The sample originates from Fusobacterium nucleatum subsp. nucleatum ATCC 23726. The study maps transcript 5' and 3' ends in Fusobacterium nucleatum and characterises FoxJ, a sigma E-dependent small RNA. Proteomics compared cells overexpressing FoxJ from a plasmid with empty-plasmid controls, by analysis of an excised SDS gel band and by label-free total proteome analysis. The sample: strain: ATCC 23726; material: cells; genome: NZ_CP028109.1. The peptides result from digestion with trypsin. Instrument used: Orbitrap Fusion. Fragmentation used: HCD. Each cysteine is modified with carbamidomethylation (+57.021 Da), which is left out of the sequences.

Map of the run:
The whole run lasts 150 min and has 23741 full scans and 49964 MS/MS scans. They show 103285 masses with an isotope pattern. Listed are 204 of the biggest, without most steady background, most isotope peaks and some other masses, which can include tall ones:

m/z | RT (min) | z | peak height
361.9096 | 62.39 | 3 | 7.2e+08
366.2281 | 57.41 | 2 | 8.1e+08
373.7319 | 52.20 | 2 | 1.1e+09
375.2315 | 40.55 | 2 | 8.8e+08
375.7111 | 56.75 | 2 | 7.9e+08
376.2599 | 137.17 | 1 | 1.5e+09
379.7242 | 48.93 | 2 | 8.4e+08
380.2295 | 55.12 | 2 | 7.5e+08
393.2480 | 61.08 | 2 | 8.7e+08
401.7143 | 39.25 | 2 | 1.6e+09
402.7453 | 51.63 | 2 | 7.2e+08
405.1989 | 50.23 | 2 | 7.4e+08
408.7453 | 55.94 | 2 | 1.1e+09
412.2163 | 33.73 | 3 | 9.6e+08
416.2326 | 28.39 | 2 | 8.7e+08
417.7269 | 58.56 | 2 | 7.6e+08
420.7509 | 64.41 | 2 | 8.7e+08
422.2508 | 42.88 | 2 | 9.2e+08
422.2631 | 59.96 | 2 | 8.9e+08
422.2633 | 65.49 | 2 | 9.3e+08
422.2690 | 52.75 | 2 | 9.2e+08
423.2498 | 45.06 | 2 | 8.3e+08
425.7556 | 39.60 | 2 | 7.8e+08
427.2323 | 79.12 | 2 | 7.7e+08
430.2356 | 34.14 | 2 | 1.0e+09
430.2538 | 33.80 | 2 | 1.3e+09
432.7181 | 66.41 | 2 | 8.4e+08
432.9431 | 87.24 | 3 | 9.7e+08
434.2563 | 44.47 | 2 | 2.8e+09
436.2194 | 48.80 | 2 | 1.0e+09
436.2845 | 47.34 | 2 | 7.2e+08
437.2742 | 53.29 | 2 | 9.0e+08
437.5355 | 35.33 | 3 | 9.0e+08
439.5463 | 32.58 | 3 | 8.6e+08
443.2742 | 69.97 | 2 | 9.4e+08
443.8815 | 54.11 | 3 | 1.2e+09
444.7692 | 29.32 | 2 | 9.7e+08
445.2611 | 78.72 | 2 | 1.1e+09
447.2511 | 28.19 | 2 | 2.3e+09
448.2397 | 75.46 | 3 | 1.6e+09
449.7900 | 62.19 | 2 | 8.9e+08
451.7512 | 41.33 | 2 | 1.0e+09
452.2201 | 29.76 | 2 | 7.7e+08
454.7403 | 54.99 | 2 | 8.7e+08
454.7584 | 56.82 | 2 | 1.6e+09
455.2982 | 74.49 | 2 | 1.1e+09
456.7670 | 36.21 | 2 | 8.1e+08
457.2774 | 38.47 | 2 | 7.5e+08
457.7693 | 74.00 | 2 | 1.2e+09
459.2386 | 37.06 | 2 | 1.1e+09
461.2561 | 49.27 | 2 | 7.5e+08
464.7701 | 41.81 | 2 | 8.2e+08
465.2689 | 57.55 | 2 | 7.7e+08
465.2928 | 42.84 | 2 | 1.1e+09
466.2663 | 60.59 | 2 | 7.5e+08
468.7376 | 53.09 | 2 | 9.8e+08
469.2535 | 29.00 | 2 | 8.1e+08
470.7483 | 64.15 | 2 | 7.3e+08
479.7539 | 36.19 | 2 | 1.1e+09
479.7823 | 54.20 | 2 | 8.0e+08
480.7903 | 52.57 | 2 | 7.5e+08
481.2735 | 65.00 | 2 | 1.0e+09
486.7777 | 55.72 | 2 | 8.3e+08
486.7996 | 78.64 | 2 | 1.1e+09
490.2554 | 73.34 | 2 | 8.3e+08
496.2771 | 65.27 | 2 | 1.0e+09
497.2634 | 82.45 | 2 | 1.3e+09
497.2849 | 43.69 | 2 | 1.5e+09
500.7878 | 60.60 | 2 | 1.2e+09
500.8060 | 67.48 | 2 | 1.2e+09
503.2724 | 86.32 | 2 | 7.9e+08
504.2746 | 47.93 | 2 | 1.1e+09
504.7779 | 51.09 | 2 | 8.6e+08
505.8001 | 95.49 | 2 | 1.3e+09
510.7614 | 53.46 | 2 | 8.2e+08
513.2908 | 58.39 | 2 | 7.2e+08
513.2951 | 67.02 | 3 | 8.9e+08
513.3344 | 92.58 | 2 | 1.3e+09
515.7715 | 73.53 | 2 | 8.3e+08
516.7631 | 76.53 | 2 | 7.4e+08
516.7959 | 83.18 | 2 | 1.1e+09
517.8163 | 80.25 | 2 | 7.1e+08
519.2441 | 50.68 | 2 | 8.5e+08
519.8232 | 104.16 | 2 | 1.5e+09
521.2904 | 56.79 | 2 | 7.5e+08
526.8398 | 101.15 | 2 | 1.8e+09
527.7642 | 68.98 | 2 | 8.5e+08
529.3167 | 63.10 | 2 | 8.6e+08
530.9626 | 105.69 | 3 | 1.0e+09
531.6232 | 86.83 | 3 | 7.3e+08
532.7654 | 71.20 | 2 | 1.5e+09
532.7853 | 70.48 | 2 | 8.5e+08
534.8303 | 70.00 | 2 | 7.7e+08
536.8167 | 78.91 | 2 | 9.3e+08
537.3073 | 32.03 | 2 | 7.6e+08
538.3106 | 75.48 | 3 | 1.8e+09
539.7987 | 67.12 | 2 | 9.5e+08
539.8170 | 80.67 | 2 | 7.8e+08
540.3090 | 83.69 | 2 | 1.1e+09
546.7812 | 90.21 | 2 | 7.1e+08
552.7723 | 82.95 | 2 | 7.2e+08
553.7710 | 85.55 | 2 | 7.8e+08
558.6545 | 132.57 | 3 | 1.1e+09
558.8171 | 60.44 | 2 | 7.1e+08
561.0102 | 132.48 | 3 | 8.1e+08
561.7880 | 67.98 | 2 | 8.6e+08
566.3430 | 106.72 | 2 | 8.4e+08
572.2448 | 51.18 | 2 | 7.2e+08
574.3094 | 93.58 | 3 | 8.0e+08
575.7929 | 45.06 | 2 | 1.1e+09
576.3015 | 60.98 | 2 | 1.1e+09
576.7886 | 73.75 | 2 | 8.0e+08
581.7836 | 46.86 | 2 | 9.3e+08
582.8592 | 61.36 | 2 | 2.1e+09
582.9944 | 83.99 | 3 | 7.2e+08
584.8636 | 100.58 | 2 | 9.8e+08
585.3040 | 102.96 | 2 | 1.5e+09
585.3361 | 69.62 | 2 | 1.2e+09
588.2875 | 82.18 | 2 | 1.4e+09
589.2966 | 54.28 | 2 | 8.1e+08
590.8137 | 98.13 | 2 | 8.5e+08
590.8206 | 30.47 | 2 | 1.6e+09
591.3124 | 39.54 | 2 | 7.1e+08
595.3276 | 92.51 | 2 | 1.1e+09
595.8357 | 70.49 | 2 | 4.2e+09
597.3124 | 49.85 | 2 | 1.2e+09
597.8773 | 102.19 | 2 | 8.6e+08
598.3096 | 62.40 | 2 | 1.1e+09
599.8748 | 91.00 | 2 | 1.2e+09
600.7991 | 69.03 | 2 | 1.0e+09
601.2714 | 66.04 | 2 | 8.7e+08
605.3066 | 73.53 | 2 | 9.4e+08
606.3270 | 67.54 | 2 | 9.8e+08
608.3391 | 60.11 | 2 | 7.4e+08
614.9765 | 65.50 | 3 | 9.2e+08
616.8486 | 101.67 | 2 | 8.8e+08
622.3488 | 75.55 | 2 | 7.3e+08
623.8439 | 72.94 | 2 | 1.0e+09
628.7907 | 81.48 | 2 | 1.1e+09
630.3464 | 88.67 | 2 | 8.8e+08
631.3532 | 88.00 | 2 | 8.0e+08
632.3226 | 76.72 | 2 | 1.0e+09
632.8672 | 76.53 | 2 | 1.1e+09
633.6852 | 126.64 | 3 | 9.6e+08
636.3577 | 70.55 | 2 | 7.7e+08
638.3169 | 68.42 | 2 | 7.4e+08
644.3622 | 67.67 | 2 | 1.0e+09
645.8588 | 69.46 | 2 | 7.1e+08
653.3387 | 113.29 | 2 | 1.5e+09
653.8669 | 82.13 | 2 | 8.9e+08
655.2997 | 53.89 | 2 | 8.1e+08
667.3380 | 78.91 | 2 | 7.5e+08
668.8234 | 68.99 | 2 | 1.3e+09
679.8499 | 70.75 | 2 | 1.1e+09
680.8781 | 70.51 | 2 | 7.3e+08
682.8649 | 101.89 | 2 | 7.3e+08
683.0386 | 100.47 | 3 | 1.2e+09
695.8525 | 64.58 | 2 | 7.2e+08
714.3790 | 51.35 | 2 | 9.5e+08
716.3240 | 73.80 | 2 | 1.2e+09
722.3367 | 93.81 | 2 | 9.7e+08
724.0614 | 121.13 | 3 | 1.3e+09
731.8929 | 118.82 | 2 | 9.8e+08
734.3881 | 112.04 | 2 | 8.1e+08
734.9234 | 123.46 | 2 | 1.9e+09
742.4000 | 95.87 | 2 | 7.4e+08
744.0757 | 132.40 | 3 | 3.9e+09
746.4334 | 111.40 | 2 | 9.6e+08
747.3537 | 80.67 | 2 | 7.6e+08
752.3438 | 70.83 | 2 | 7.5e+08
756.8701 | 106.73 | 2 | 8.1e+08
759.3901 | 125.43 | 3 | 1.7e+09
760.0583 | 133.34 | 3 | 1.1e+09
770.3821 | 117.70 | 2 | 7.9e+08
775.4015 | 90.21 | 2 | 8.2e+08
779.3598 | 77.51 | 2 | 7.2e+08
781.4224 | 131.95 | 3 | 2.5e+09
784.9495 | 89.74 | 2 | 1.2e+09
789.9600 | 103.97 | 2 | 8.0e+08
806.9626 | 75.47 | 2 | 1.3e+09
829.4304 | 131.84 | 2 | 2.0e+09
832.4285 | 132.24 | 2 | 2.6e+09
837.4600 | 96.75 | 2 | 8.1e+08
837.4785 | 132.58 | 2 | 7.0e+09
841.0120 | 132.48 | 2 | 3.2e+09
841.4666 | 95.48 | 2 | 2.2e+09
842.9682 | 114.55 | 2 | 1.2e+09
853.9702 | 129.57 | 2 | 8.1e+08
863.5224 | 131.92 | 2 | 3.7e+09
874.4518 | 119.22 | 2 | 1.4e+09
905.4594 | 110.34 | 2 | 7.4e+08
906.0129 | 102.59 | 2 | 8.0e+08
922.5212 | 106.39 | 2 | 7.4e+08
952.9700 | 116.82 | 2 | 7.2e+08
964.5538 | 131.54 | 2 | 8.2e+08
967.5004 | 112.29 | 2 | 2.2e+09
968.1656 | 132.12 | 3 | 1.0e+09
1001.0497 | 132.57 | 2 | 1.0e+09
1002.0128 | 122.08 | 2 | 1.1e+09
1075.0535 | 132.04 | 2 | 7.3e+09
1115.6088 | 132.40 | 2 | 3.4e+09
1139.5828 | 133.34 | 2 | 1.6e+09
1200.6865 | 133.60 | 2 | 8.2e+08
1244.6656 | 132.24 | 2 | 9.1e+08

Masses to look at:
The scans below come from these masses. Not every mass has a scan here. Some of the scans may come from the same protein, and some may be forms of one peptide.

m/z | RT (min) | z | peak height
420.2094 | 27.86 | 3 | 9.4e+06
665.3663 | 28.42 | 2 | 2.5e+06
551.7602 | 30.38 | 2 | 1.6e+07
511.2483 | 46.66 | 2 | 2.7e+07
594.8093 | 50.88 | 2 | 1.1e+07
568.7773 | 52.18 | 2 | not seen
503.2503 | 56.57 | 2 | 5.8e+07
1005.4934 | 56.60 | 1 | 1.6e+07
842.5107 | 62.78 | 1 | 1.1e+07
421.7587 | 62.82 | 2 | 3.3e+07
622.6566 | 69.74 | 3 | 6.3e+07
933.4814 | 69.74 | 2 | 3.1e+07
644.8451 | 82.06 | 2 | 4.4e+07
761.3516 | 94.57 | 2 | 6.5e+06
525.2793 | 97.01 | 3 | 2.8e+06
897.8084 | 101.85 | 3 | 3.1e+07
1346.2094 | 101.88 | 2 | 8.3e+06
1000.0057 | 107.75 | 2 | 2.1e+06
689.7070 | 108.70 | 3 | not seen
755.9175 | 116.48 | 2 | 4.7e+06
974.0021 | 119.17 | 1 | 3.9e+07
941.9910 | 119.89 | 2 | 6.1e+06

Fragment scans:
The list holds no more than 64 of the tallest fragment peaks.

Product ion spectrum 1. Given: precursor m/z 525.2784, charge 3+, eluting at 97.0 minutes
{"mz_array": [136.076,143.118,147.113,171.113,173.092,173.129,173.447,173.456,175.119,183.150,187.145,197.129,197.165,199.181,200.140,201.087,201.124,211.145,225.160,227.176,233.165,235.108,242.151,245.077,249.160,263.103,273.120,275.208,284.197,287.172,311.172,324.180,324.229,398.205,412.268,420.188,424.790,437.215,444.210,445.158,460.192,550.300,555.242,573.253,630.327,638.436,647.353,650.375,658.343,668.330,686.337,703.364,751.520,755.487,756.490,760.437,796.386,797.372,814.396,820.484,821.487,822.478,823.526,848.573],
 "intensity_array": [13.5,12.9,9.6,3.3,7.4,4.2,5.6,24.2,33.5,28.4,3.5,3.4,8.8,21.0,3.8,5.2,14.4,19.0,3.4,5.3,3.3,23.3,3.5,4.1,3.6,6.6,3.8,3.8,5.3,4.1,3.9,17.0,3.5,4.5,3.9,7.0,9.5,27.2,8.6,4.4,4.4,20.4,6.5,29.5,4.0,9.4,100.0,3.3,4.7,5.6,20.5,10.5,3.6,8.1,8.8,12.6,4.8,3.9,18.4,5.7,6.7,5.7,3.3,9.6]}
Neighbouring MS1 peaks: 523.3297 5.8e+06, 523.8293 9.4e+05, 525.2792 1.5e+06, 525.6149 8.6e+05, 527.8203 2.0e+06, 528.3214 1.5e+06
Marked peaks: 173.092: AE-CO internal, 175.119: y1, 183.150: LP-CO internal, 200.140: b2, 201.087: AE internal, 211.145: LP internal, 235.108: FD-CO internal, 242.151: LQ internal, 245.077: ED internal, 263.103: FD internal, 273.120: y2-NH3, 311.172: b3-H2O, 324.180: y5²⁺, 324.229: LPI internal, 420.188: y3-NH3, 437.215: y3, 444.210: b4, 445.158: AEDE internal, 550.300: y4, 555.242: b5-H2O, 573.253: b5, 630.327: y5-NH3, 647.353: y5, 658.343: a6, 668.330: b6-H2O, 686.337: b6, 760.437: y6, 796.386: b7-H2O, 797.372: b7-NH3, 814.396: b7
Ranking:
1. KAEDELQLPIFDR (confidence 99%)

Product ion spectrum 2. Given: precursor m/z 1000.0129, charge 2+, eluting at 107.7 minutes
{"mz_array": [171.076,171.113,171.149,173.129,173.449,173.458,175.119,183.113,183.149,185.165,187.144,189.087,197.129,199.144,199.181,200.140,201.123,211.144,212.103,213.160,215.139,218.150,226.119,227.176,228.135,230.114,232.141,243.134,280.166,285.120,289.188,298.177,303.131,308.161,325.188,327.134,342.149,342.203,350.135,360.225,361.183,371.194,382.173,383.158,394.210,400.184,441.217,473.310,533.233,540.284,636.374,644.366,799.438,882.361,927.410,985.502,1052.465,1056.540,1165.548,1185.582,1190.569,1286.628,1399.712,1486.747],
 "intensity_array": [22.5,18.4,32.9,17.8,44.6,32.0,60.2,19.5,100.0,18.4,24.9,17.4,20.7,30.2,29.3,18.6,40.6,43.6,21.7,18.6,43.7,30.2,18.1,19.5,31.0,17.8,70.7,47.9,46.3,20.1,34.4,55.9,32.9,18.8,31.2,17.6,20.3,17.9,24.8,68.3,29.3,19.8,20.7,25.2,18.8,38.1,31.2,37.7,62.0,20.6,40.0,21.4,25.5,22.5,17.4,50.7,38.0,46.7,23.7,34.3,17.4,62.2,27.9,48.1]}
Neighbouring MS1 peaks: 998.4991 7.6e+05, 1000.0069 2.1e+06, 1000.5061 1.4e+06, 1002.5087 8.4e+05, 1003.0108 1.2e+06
Marked peaks: 171.076: b2-H2O, 189.087: b2, 200.140: y2-H2O, 201.123: y2-NH3, 218.150: y2, 280.166: PIS-H2O internal, 285.120: b3-H2O, 289.188: y3, 298.177: PIS internal, 303.131: b3, 325.188: NPI internal, 350.135: GEY internal, 360.225: y4, 382.173: b4-H2O, 383.158: b4-NH3, 400.184: b4, 473.310: y5, 636.374: y6, 799.438: y7, 985.502: y9, 1056.540: y10, 1185.582: y11, 1286.628: y12, 1399.712: y13, 1486.747: y14
Ranking:
1. STNPISLTEAGEYYIAAAK (confidence 90%)

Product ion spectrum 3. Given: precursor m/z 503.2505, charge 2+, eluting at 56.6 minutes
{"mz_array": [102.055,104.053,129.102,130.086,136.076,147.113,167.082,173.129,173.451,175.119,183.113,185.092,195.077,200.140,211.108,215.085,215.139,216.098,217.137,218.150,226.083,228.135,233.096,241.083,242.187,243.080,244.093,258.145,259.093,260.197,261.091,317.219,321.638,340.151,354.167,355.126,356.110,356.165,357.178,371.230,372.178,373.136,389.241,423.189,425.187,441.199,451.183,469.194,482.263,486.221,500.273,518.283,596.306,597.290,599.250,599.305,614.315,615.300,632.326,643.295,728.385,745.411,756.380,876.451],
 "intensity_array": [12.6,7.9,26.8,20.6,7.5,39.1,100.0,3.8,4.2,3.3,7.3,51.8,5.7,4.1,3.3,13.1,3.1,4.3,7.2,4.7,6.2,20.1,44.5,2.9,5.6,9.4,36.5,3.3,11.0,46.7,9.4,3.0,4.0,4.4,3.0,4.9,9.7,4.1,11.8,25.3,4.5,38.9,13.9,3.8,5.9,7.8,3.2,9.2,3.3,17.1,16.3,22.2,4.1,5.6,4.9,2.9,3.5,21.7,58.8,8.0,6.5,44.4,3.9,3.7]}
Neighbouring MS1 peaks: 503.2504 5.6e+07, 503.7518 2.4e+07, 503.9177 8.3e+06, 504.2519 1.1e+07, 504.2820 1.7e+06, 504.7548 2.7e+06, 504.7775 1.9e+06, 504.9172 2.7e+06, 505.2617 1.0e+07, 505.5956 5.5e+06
Marked peaks: 102.055: a1, 104.053: imm. M, 129.102: y1-H2O, 130.086: y1-NH3, 147.113: y1, 200.140: LN-CO internal, 216.098: NE-CO internal, 226.083: NE-H2O internal, 228.135: LN internal, 233.096: a2, 241.083: EE-H2O internal, 242.187: y2-H2O, 243.080: b2-H2O, 244.093: NE internal, 259.093: EE internal, 260.197: y2, 261.091: b2, 354.167: EEL-H2O internal, 355.126: NEE-H2O internal, 356.165: b3-H2O, 357.178: LNE internal, 371.230: y3-H2O, 372.178: EEL internal, 373.136: NEE internal, 389.241: y3, 486.221: LNEE internal, 500.273: y4-H2O, 518.283: y4, 599.250: b5-H2O, 614.315: y5-H2O, 615.300: y5-NH3, 632.326: y5, 728.385: y6-NH3, 745.411: y6, 876.451: y7
Ranking:
1. EMLNEELK (confidence 99%)

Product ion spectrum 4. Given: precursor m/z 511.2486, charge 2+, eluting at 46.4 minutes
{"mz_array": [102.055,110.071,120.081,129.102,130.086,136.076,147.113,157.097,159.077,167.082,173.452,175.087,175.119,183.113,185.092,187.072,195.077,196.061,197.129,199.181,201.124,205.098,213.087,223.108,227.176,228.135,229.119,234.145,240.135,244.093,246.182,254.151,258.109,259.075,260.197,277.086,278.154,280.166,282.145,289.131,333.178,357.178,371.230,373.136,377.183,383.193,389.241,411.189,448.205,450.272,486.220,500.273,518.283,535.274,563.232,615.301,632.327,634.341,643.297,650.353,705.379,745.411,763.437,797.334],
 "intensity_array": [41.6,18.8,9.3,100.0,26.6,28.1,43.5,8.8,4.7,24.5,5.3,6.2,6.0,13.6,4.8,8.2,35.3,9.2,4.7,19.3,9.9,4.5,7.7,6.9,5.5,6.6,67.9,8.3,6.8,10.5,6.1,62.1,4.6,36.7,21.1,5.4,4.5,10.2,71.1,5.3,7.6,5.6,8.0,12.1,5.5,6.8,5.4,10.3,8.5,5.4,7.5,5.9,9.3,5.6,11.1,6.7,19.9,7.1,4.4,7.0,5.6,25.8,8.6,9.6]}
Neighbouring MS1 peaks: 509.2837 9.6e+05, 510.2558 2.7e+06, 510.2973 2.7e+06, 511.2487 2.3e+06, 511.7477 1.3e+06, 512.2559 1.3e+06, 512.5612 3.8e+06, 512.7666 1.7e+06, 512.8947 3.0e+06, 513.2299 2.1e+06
Against scan 3, the neutral mass is about 16.00 Da heavier. The peaks in common include that scan's y1, y2, y3, y4, y5 and y6. Shifted by that mass: scan 3's b2 to 277.086.
Marked peaks: 102.055: a1, 129.102: y1-H2O, 130.086: y1-NH3, 147.113: y1, 213.087: b2-CH4SO, 259.075: b2-H2O, 260.197: y2, 277.086: b2, 357.178: LNE internal, 371.230: y3-H2O, 373.136: NEE internal, 389.241: y3, 486.220: LNEE internal, 500.273: y4-H2O, 518.283: y4, 615.301: y5-NH3, 632.327: y5, 745.411: y6
Ranking:
1. EM[Oxidation]LNEELK (confidence 99%)

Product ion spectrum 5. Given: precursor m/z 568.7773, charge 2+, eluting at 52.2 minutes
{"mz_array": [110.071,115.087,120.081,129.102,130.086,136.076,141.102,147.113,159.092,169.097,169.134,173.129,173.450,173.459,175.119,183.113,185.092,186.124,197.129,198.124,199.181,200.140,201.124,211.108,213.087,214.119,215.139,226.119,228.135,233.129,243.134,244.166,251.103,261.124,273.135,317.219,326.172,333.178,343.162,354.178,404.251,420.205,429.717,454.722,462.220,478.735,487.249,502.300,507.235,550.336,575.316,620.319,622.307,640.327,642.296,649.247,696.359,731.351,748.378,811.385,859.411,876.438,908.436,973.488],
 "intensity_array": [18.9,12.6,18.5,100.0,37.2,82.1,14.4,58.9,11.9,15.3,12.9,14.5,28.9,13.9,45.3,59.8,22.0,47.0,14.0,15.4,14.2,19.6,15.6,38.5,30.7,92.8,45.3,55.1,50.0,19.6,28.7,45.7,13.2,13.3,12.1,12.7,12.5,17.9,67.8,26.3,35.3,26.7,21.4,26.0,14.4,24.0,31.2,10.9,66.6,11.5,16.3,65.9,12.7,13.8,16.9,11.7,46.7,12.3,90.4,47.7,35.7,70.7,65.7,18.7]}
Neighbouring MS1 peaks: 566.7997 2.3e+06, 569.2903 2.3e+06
Marked peaks: 136.076: imm. Y, 175.119: y1, 233.129: a2, 261.124: b2, 354.178: PQQ internal, 420.205: y4, 429.717: y8-H2O²⁺, 478.735: y9-NH3²⁺, 487.249: y9²⁺, 507.235: y5, 620.319: y6, 731.351: y7-NH3, 748.378: y7, 859.411: y8-NH3, 876.438: y8, 973.488: y9
Ranking:
1. YPQQLSGGMR (confidence 99%)
Likely interfering peptide: LNPDYESGIK (2+), giving 147.113: y1, 228.135: b2, 317.219: y3, 404.251: y4, 696.359: y6, 811.385: y7, 908.436: y8

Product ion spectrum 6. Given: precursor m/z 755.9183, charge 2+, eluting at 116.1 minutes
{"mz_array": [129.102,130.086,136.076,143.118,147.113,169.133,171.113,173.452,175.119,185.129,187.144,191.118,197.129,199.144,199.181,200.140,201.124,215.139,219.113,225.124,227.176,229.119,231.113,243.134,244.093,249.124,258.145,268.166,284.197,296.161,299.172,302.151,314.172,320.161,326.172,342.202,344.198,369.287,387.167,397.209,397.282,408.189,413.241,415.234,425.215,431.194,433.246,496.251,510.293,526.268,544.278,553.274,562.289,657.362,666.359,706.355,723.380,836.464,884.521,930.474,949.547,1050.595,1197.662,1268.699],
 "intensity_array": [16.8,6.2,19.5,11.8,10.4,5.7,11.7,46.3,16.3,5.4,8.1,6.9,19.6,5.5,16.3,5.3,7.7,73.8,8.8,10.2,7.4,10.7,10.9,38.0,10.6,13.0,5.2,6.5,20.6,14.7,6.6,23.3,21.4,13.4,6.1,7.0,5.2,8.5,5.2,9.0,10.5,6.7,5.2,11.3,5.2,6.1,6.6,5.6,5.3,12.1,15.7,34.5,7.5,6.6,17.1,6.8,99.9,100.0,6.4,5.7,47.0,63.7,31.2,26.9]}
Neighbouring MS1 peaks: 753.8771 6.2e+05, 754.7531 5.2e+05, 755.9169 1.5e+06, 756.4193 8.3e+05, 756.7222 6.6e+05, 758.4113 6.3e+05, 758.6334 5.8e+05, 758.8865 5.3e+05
Marked peaks: 136.076: imm. Y, 143.118: IG-CO internal, 171.113: IG internal, 175.119: y1, 185.129: IA internal, 191.118: AF-CO internal, 199.181: II-CO internal, 215.139: a2, 219.113: AF internal, 225.124: b2-H2O, 227.176: II internal, 231.113: FT-H2O internal, 243.134: b2, 249.124: FT internal, 284.197: IIG internal, 296.161: b3-H2O, 299.172: GLGA internal, 302.151: AFT-H2O internal, 314.172: b3, 320.161: AFT internal, 397.282: IIGL internal, 408.189: y3-NH3, 425.215: y3, 433.246: IAFT internal, 496.251: y4, 544.278: b5-H2O, 553.274: y5, 562.289: b5, 657.362: b6-H2O, 666.359: y6, 706.355: y7-NH3, 723.380: y7, 836.464: y8, 949.547: y9, 1050.595: y10, 1197.662: y11, 1268.699: y12
Ranking:
1. EIAFTIIGLGAYSR (confidence 99%)

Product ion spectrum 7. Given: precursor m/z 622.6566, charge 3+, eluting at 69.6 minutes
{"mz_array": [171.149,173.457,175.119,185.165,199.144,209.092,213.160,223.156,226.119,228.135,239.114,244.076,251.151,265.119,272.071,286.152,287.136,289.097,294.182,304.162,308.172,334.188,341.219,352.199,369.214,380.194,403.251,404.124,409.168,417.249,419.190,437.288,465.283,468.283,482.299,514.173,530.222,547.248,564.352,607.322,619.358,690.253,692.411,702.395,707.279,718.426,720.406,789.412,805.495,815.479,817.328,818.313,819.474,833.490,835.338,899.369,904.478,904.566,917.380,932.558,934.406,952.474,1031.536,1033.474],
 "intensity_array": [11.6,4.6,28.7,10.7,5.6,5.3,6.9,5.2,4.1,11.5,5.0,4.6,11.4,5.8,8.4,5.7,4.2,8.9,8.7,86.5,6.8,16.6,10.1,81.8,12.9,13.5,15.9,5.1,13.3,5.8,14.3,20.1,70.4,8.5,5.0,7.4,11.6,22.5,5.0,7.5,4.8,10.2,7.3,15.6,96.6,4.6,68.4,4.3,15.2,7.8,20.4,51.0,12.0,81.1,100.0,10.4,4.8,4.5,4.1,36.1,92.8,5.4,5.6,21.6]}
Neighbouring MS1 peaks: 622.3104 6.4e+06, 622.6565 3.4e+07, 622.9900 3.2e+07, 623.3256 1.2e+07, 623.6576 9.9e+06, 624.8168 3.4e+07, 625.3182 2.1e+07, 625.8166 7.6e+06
Marked peaks: 171.149: VV-CO internal, 175.119: y1, 185.165: IV-CO internal, 199.144: VV internal, 213.160: IV internal, 223.156: HL-CO internal, 228.135: VQ internal, 239.114: TH internal, 251.151: HL internal, 265.119: y4-H2O²⁺, 286.152: y2-H2O, 287.136: y2-NH3, 289.097: QC internal, 304.162: y2, 334.188: b3-H2O, 352.199: b3, 369.214: LPTG internal, 404.124: CQD internal, 409.168: y6-H2O²⁺, 417.249: b8²⁺, 419.190: y3, 437.288: a4, 465.283: b4, 468.283: PTGIV internal, 530.222: y4-NH3, 547.248: y4, 690.253: y5-NH3, 692.411: a7, 702.395: b7-H2O, 707.279: y5, 720.406: b7, 805.495: a8, 815.479: b8-H2O, 817.328: y6-H2O, 818.313: y6-NH3, 833.490: b8, 835.338: y6, 904.566: a9, 917.380: y7-NH3, 932.558: b9, 934.406: y7, 1033.474: y8
Ranking:
1. ITHLPTGIVVQCQDER (confidence 99%)

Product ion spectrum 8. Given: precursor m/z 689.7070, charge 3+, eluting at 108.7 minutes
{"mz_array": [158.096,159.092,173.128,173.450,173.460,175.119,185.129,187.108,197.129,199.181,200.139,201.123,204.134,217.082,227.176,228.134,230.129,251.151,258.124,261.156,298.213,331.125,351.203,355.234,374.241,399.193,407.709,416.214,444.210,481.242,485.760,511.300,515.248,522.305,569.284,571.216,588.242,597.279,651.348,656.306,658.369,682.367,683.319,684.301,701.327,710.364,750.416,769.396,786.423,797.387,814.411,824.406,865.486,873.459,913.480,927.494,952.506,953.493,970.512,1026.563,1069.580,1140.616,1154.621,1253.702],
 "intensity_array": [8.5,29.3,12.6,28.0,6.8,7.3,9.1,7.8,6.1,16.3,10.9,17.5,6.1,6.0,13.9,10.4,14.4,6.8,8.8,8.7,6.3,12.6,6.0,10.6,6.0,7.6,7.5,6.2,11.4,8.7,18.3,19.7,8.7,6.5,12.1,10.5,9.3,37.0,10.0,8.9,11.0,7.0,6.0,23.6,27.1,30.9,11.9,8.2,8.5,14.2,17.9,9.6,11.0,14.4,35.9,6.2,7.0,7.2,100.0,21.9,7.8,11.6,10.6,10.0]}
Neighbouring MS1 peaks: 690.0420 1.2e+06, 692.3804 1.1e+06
Marked peaks: 159.092: imm. W, 185.129: LA internal, 197.129: VP internal, 199.181: II-CO internal, 200.139: NI-CO internal, 217.082: SE internal, 227.176: II internal, 228.134: NI internal, 230.129: a2, 251.151: HI internal, 258.124: b2, 261.156: y2, 298.213: ILA internal, 331.125: SEN internal, 374.241: y3, 444.210: SENI internal, 485.760: y8²⁺, 511.300: y4, 571.216: b5-NH3, 588.242: b5, 597.279: PSQFH internal, 658.369: y5, 683.319: b6-H2O, 684.301: b6-NH3, 701.327: b6, 710.364: PSQFHI internal, 769.396: y6-NH3, 786.423: y6, 797.387: b7-NH3, 814.411: b7, 873.459: y7, 927.494: b8, 952.506: y8-H2O, 953.493: y8-NH3, 970.512: y8, 1069.580: y9, 1140.616: y10, 1253.702: y11
Ranking:
1. WASENIILAVPSQFHINK (confidence 99%)

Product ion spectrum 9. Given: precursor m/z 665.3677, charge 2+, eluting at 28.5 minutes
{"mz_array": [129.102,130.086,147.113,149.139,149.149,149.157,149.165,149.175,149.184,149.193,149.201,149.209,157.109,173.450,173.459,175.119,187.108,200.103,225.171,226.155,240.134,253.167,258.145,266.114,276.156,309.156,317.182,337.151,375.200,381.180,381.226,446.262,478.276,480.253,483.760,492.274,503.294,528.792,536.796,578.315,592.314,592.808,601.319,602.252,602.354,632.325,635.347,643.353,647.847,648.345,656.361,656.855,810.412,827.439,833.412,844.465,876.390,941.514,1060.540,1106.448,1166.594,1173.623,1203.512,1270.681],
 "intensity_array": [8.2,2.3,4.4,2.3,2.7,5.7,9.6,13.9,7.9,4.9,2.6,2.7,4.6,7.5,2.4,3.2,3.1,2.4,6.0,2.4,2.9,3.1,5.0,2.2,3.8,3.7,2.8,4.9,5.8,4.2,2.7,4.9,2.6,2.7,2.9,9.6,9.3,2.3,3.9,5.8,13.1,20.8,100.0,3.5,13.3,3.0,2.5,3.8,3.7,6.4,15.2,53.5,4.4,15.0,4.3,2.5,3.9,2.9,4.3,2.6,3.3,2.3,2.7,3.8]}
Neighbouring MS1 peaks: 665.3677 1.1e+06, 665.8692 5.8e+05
Marked peaks: 129.102: y1-H2O, 130.086: y1-NH3, 147.113: y1, 253.167: b2-NH3, 258.145: y2-H2O, 276.156: y2, 381.226: b3-NH3, 483.760: b9-NH3²⁺, 492.274: b9²⁺, 503.294: y4, 578.315: y11-H2O²⁺, 592.314: b11²⁺, 656.361: parent-H2O²⁺, 656.855: parent-NH3²⁺, 810.412: b8-NH3, 827.439: b8, 833.412: y8, 1060.540: y10, 1166.594: b11-NH3, 1173.623: y11
Ranking:
1. RLQVGTGDRAEK (confidence 99%)

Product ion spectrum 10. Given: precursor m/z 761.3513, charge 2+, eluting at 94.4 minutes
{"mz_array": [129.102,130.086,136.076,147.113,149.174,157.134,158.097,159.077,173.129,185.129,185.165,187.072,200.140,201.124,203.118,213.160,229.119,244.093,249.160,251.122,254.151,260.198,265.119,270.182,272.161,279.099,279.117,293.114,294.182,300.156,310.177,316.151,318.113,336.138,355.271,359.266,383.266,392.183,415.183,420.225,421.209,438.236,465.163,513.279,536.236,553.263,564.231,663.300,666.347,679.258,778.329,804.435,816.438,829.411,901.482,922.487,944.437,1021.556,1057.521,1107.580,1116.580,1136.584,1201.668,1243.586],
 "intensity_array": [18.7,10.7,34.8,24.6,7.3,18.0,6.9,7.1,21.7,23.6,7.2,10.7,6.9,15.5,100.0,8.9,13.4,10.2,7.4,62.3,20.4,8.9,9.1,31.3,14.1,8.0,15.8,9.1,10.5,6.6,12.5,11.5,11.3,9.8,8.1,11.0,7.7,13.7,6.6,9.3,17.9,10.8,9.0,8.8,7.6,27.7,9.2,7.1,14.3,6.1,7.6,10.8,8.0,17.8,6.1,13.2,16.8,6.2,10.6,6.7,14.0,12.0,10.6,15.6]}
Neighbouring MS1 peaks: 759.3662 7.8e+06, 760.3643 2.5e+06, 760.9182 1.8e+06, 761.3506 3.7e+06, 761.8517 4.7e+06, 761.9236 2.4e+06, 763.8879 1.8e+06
Marked peaks: 129.102: y1-H2O, 130.086: y1-NH3, 136.076: imm. Y, 147.113: y1, 251.122: a2, 279.117: b2, 300.156: GEL internal, 310.177: y2, 318.113: MGE internal, 336.138: b3, 392.183: LDY internal, 415.183: GELD internal, 420.225: y3-H2O, 421.209: y3-NH3, 438.236: y3, 536.236: y4-NH3, 553.263: y4, 666.347: y5, 829.411: y6, 944.437: y7, 1057.521: y8, 1243.586: y10
Ranking:
1. FMGELDYIDQYK (confidence 99%)

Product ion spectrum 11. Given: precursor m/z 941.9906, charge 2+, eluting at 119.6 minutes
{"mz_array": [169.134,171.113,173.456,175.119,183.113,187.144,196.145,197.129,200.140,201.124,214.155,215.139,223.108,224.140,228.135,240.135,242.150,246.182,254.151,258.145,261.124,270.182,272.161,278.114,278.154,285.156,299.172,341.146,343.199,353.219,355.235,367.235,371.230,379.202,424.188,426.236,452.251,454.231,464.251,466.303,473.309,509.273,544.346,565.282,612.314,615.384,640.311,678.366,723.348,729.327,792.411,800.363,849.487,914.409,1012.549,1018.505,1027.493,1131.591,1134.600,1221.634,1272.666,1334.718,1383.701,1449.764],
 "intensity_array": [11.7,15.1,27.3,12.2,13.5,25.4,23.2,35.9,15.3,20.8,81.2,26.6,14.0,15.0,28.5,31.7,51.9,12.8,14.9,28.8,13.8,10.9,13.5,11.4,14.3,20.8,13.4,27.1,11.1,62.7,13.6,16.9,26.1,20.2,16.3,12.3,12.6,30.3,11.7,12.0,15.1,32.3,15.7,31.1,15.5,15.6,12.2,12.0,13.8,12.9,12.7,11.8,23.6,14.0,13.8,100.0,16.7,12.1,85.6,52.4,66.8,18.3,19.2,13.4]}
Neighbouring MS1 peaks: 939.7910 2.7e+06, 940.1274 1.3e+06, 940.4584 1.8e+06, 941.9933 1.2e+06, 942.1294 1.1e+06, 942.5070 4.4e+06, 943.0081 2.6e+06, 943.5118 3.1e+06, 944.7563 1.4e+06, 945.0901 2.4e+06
Marked peaks: 175.119: y1, 254.151: b3-H2O, 272.161: b3, 1134.600: y9, 1221.634: y10, 1334.718: y11
Ranking:
1. LASYNLSPMELYNIVR (confidence 85%)
Likely interfering peptide: IGVTLQPYYSFAANIVK (2+), giving 171.113: b2, 246.182: y2, 270.182: b3, 371.230: b4, 473.309: y4, 544.346: y5, 615.384: y6, 849.487: y8, 1012.549: y9, 1272.666: y11

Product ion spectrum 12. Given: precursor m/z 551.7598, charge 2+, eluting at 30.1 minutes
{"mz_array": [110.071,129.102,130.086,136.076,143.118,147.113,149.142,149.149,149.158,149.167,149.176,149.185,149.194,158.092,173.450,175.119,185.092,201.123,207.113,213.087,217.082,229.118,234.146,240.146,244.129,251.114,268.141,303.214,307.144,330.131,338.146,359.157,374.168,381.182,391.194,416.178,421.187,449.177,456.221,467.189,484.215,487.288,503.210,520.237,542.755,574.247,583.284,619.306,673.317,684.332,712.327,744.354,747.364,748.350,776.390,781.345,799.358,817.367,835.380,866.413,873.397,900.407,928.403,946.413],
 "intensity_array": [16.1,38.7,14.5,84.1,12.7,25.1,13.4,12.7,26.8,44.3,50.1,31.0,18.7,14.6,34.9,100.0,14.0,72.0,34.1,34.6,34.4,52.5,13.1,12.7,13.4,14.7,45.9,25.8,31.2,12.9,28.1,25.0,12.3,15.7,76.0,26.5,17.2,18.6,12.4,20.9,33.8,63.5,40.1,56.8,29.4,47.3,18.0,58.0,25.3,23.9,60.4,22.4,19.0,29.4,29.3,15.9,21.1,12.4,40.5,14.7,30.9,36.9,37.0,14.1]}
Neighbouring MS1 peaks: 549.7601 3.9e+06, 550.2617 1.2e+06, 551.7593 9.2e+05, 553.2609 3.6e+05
Marked peaks: 158.092: y1-NH3, 175.119: y1, 240.146: a2, 251.114: b2-NH3, 268.141: b2, 338.146: b3-NH3, 374.168: y3-NH3, 391.194: y3, 456.221: a4, 467.189: b4-NH3, 484.215: b4, 503.210: y4-NH3, 520.237: y4, 542.755: parent-H2O²⁺, 583.284: b5, 619.306: y5, 684.332: a6, 712.327: b6, 748.350: y6, 781.345: b7-H2O, 799.358: b7, 817.367: y7-H2O, 835.380: y7, 900.407: a8, 928.403: b8
Ranking:
1. [Gln->pyro-Glu]-QRSEVESER (confidence 99%)

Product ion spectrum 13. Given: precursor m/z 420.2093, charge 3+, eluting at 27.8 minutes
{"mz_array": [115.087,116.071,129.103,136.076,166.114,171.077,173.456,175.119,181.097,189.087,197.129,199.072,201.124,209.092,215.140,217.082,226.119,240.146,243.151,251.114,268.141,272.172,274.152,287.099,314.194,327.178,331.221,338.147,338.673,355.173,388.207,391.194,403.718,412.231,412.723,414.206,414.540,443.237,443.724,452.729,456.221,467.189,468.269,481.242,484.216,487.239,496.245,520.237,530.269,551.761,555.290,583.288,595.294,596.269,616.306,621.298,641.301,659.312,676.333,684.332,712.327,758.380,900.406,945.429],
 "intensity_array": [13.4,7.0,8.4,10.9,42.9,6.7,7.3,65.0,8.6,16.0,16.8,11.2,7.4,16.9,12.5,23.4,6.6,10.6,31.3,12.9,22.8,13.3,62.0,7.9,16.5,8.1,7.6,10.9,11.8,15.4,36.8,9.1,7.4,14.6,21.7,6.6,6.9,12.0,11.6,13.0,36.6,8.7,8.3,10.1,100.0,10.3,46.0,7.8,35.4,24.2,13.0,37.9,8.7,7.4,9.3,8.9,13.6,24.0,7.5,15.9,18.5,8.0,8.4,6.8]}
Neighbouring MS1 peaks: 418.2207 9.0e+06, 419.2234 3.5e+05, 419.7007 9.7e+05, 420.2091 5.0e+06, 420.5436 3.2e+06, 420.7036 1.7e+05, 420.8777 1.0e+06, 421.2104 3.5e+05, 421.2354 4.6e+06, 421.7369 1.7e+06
Against scan 12, this peptide measures about 156.10 Da heavier. Shared peaks include scan 12's b2, b4, b5, b6 and y1. Moved by the same mass: scan 12's y4 to 676.333 (y5 here).
Marked peaks: 166.114: y2²⁺, 175.119: y1, 189.087: SE-CO internal, 199.072: SE-H2O internal, 217.082: SE internal, 240.146: a2, 251.114: b2-NH3, 268.141: b2, 274.152: y4²⁺, 314.194: y2-NH3, 327.178: a3, 331.221: y2, 338.147: b3-NH3, 338.673: y5²⁺, 355.173: b3, 388.207: y6²⁺, 414.206: parent-H2O³⁺, 414.540: parent-H2O³⁺ iso1, 443.237: y3-NH3, 443.724: y7-H2O²⁺, 452.729: y7²⁺, 456.221: a4, 467.189: b4-NH3, 484.216: b4, 487.239: y8-H2O²⁺, 496.245: y8²⁺, 530.269: y4-NH3, 555.290: a5, 583.288: b5, 659.312: y5-NH3, 676.333: y5, 684.332: a6, 712.327: b6, 758.380: y6-NH3
Ranking:
1. [Gln->pyro-Glu]-QRSEVESERR (confidence 99%)

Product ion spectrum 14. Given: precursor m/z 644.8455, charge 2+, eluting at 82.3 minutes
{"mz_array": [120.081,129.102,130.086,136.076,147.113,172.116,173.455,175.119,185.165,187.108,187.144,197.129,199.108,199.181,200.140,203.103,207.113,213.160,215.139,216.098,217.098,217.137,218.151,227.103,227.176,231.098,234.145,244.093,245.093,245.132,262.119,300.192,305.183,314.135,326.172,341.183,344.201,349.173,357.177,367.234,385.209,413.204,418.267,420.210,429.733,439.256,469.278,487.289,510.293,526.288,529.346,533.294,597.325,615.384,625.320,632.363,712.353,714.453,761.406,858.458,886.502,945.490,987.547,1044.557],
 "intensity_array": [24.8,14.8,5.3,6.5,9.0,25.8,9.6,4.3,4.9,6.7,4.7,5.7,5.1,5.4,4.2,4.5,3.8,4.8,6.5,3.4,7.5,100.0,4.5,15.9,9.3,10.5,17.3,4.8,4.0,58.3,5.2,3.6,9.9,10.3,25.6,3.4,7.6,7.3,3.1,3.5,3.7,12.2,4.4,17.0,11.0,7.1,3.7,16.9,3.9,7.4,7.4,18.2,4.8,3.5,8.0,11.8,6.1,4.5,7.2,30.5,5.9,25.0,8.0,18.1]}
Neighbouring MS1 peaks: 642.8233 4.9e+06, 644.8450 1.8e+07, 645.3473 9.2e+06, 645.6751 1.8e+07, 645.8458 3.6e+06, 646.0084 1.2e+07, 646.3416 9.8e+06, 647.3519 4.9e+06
Marked peaks: 129.102: y1-H2O, 130.086: y1-NH3, 147.113: y1, 185.165: LV-CO internal, 187.108: VS internal, 199.108: PE-CO internal, 213.160: LV internal, 217.137: a2, 227.103: PE internal, 234.145: y2, 245.132: b2, 300.192: LVS internal, 314.135: SPE internal, 326.172: PEV internal, 344.201: b3, 349.173: y3, 413.204: VSPE internal, 420.210: y4, 429.733: y8²⁺, 439.256: PEVL internal, 510.293: PEVLA internal, 533.294: y5, 625.320: PEVLAD internal, 632.363: y6, 761.406: y7, 858.458: y8, 945.490: y9, 1044.557: y10
Ranking:
1. MLVSPEVLADSK (confidence 99%)
Likely interfering peptide: FNTELTELTGDVKPTAAK (3+), giving 218.151: y2, 262.119: b2, 487.289: y5, 615.384: y6, 714.453: y7, 886.502: y9, 987.547: y10

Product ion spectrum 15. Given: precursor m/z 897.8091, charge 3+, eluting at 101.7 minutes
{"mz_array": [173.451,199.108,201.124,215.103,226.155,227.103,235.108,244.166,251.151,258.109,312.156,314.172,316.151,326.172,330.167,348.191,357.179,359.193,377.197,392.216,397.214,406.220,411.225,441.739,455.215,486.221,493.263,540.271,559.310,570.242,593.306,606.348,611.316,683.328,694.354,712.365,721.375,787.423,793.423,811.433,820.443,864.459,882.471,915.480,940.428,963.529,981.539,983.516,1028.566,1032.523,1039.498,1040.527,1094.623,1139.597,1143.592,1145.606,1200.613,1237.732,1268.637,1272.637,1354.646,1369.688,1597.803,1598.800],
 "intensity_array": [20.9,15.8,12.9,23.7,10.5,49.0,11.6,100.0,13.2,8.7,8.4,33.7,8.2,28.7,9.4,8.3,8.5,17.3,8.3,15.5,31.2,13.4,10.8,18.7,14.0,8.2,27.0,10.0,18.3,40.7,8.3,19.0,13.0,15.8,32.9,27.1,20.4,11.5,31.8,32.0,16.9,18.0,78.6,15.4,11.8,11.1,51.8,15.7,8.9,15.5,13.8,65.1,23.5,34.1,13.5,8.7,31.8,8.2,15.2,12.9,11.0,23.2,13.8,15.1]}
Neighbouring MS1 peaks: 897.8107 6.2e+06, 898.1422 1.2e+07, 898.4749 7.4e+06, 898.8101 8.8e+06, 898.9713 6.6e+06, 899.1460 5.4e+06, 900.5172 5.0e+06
Marked peaks: 199.108: PE-CO internal, 201.124: TV internal, 215.103: VD internal, 226.155: y2-H2O, 227.103: PE internal, 244.166: y2, 251.151: b2, 258.109: QE internal, 312.156: VDP internal, 316.151: TVD internal, 326.172: PEV internal, 330.167: EVT internal, 357.179: DIQ internal, 359.193: y3, 397.214: b8-H2O²⁺, 406.220: b8²⁺, 441.739: b9²⁺, 455.215: PEVE internal, 486.221: EDIQ internal, 559.310: y5, 570.242: PEVED internal, 593.306: b6-H2O, 611.316: b6, 683.328: PEVEDI internal, 694.354: b7-H2O, 712.365: b7, 787.423: y7, 793.423: b8-H2O, 811.433: b8, 864.459: b9-H2O, 882.471: b9, 915.480: y8, 963.529: b10-H2O, 981.539: b10, 1028.566: y9, 1094.623: b11, 1143.592: y10, 1272.637: y11, 1597.803: y14, 1598.800: y14 iso1
Ranking:
1. IHTSTATVAVLPEVEDIQEVTVDPK (confidence 99%)

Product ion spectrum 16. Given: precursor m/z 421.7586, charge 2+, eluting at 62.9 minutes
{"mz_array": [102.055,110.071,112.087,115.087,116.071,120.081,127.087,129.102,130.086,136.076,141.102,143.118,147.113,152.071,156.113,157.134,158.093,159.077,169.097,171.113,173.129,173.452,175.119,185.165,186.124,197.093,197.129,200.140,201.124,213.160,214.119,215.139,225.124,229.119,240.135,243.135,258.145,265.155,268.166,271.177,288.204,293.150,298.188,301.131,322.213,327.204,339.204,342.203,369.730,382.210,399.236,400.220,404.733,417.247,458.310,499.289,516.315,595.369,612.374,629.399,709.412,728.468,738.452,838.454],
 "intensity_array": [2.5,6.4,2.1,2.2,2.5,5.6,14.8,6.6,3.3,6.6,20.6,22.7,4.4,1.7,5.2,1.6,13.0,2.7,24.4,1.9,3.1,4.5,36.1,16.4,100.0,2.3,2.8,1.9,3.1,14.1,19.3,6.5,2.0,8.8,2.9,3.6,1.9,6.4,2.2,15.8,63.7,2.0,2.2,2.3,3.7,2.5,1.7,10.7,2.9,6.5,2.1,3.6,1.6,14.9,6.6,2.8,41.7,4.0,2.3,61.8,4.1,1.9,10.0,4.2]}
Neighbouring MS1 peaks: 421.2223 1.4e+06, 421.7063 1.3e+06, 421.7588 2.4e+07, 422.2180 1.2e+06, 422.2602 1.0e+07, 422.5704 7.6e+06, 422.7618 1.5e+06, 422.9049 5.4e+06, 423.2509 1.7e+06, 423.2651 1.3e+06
Marked peaks: 102.055: imm. E, 112.087: imm. R-NH3, 158.093: y1-NH3, 175.119: y1, 185.165: VI-CO internal, 186.124: a2, 197.093: b2-NH3, 201.124: VE-CO internal, 213.160: VI internal, 214.119: b2, 215.139: EI-CO internal, 225.124: EI-H2O internal, 229.119: VE internal, 243.135: EI internal, 271.177: y2-NH3, 288.204: y2, 327.204: b3, 342.203: IVE internal, 399.236: y3-H2O, 400.220: y3-NH3, 417.247: y3, 499.289: y4-NH3, 516.315: y4, 612.374: y5-NH3, 629.399: y5, 728.468: y6
Ranking:
1. NVIVEIR (confidence 99%)
Likely interfering peptide: GIGSIENHGLIR (3+), giving 171.113: b2, 458.310: y4, 595.369: y5, 709.412: y6, 838.454: y7

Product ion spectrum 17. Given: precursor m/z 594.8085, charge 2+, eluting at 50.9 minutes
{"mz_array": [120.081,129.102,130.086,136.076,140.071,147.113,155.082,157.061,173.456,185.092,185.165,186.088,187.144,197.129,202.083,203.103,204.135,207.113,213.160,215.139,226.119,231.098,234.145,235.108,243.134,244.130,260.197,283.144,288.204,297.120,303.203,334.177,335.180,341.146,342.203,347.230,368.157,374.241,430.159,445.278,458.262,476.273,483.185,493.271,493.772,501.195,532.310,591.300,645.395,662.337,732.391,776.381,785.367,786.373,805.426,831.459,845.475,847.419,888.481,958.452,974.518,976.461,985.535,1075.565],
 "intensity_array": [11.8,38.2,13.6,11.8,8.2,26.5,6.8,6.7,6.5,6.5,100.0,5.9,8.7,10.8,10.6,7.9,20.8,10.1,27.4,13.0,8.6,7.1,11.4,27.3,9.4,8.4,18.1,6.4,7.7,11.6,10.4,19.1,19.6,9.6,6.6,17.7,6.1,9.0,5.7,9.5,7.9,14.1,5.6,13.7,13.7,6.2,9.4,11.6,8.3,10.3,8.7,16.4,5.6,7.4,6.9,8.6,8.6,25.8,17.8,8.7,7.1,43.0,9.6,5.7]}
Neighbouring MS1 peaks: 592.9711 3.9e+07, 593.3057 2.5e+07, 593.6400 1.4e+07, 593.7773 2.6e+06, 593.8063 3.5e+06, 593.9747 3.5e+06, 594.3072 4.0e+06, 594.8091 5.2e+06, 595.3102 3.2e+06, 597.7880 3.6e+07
Marked peaks: 129.102: y1-H2O, 130.086: y1-NH3, 147.113: y1, 185.165: a2, 213.160: b2, 234.145: y2, 342.203: b3, 347.230: y3, 430.159: NADE internal, 458.262: y4-H2O, 476.273: y4, 591.300: y5, 662.337: y6, 776.381: y7, 847.419: y8, 958.452: y9-H2O, 976.461: y9
Ranking:
1. VIEANADELSK (confidence 99%)

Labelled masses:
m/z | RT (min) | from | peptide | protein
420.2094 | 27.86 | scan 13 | [Gln->pyro-Glu]-QRSEVESERR | prfA
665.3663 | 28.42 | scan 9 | RLQVGTGDRAEK | prfA
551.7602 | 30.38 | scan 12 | [Gln->pyro-Glu]-QRSEVESER | prfA
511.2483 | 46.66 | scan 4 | EM[Oxidation]LNEELK | prfA
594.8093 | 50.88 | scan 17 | VIEANADELSK | Transcriptional regulator, LysR family (D5RAL1)
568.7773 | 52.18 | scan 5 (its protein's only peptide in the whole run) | YPQQLSGGMR | ABC transporter, ATP-binding protein (D5RB00) (rests on one peptide)
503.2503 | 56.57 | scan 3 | EMLNEELK | prfA
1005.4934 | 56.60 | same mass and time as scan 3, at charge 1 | EMLNEELK | prfA
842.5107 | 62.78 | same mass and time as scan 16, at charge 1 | NVIVEIR | prfA
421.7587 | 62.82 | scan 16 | NVIVEIR | prfA
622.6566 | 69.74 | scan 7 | ITHLPTGIVVQCQDER | prfA
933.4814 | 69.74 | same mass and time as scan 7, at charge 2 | ITHLPTGIVVQCQDER | prfA
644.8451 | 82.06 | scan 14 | MLVSPEVLADSK | prfA
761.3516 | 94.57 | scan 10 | FMGELDYIDQYK | RND transporter, HAE1/HME family, permease protein (D5REV7)
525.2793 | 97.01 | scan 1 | KAEDELQLPIFDR | Transcriptional regulator, LysR family (D5RAL1)
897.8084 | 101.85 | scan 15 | IHTSTATVAVLPEVEDIQEVTVDPK | prfA
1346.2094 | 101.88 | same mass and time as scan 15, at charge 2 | IHTSTATVAVLPEVEDIQEVTVDPK | prfA
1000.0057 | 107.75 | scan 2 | STNPISLTEAGEYYIAAAK | Transcriptional regulator, LysR family (D5RAL1)
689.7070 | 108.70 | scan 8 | WASENIILAVPSQFHINK | Transcriptional regulator, LysR family (D5RAL1)
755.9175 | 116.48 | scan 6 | EIAFTIIGLGAYSR | prfA
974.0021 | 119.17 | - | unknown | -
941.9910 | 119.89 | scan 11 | LASYNLSPMELYNIVR | RND transporter, HAE1/HME family, permease protein (D5REV7)

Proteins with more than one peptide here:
- Scans 1, 2, 8 and 17: 4 peptides of Transcriptional regulator, LysR family (HMPREF0397_0246, D5RAL1). These scans cover residues 37-68, 123-133 and 159-176 of its 314 residues.
- Scans 3, 4, 6, 7, 9, 12, 13, 14, 15 and 16: 9 peptides of Peptide chain release factor 1 (prfA, Q8R5W0). These scans cover residues 26-37, 83-90, 117-123, 168-181, 203-227, 253-268 and 293-313 of its 365 residues.
- Scans 10 and 11: 2 peptides of RND transporter, HAE1/HME family, permease protein (HMPREF0397_1742, D5REV7). These scans cover residues 192-207 and 229-240 of its 1020 residues.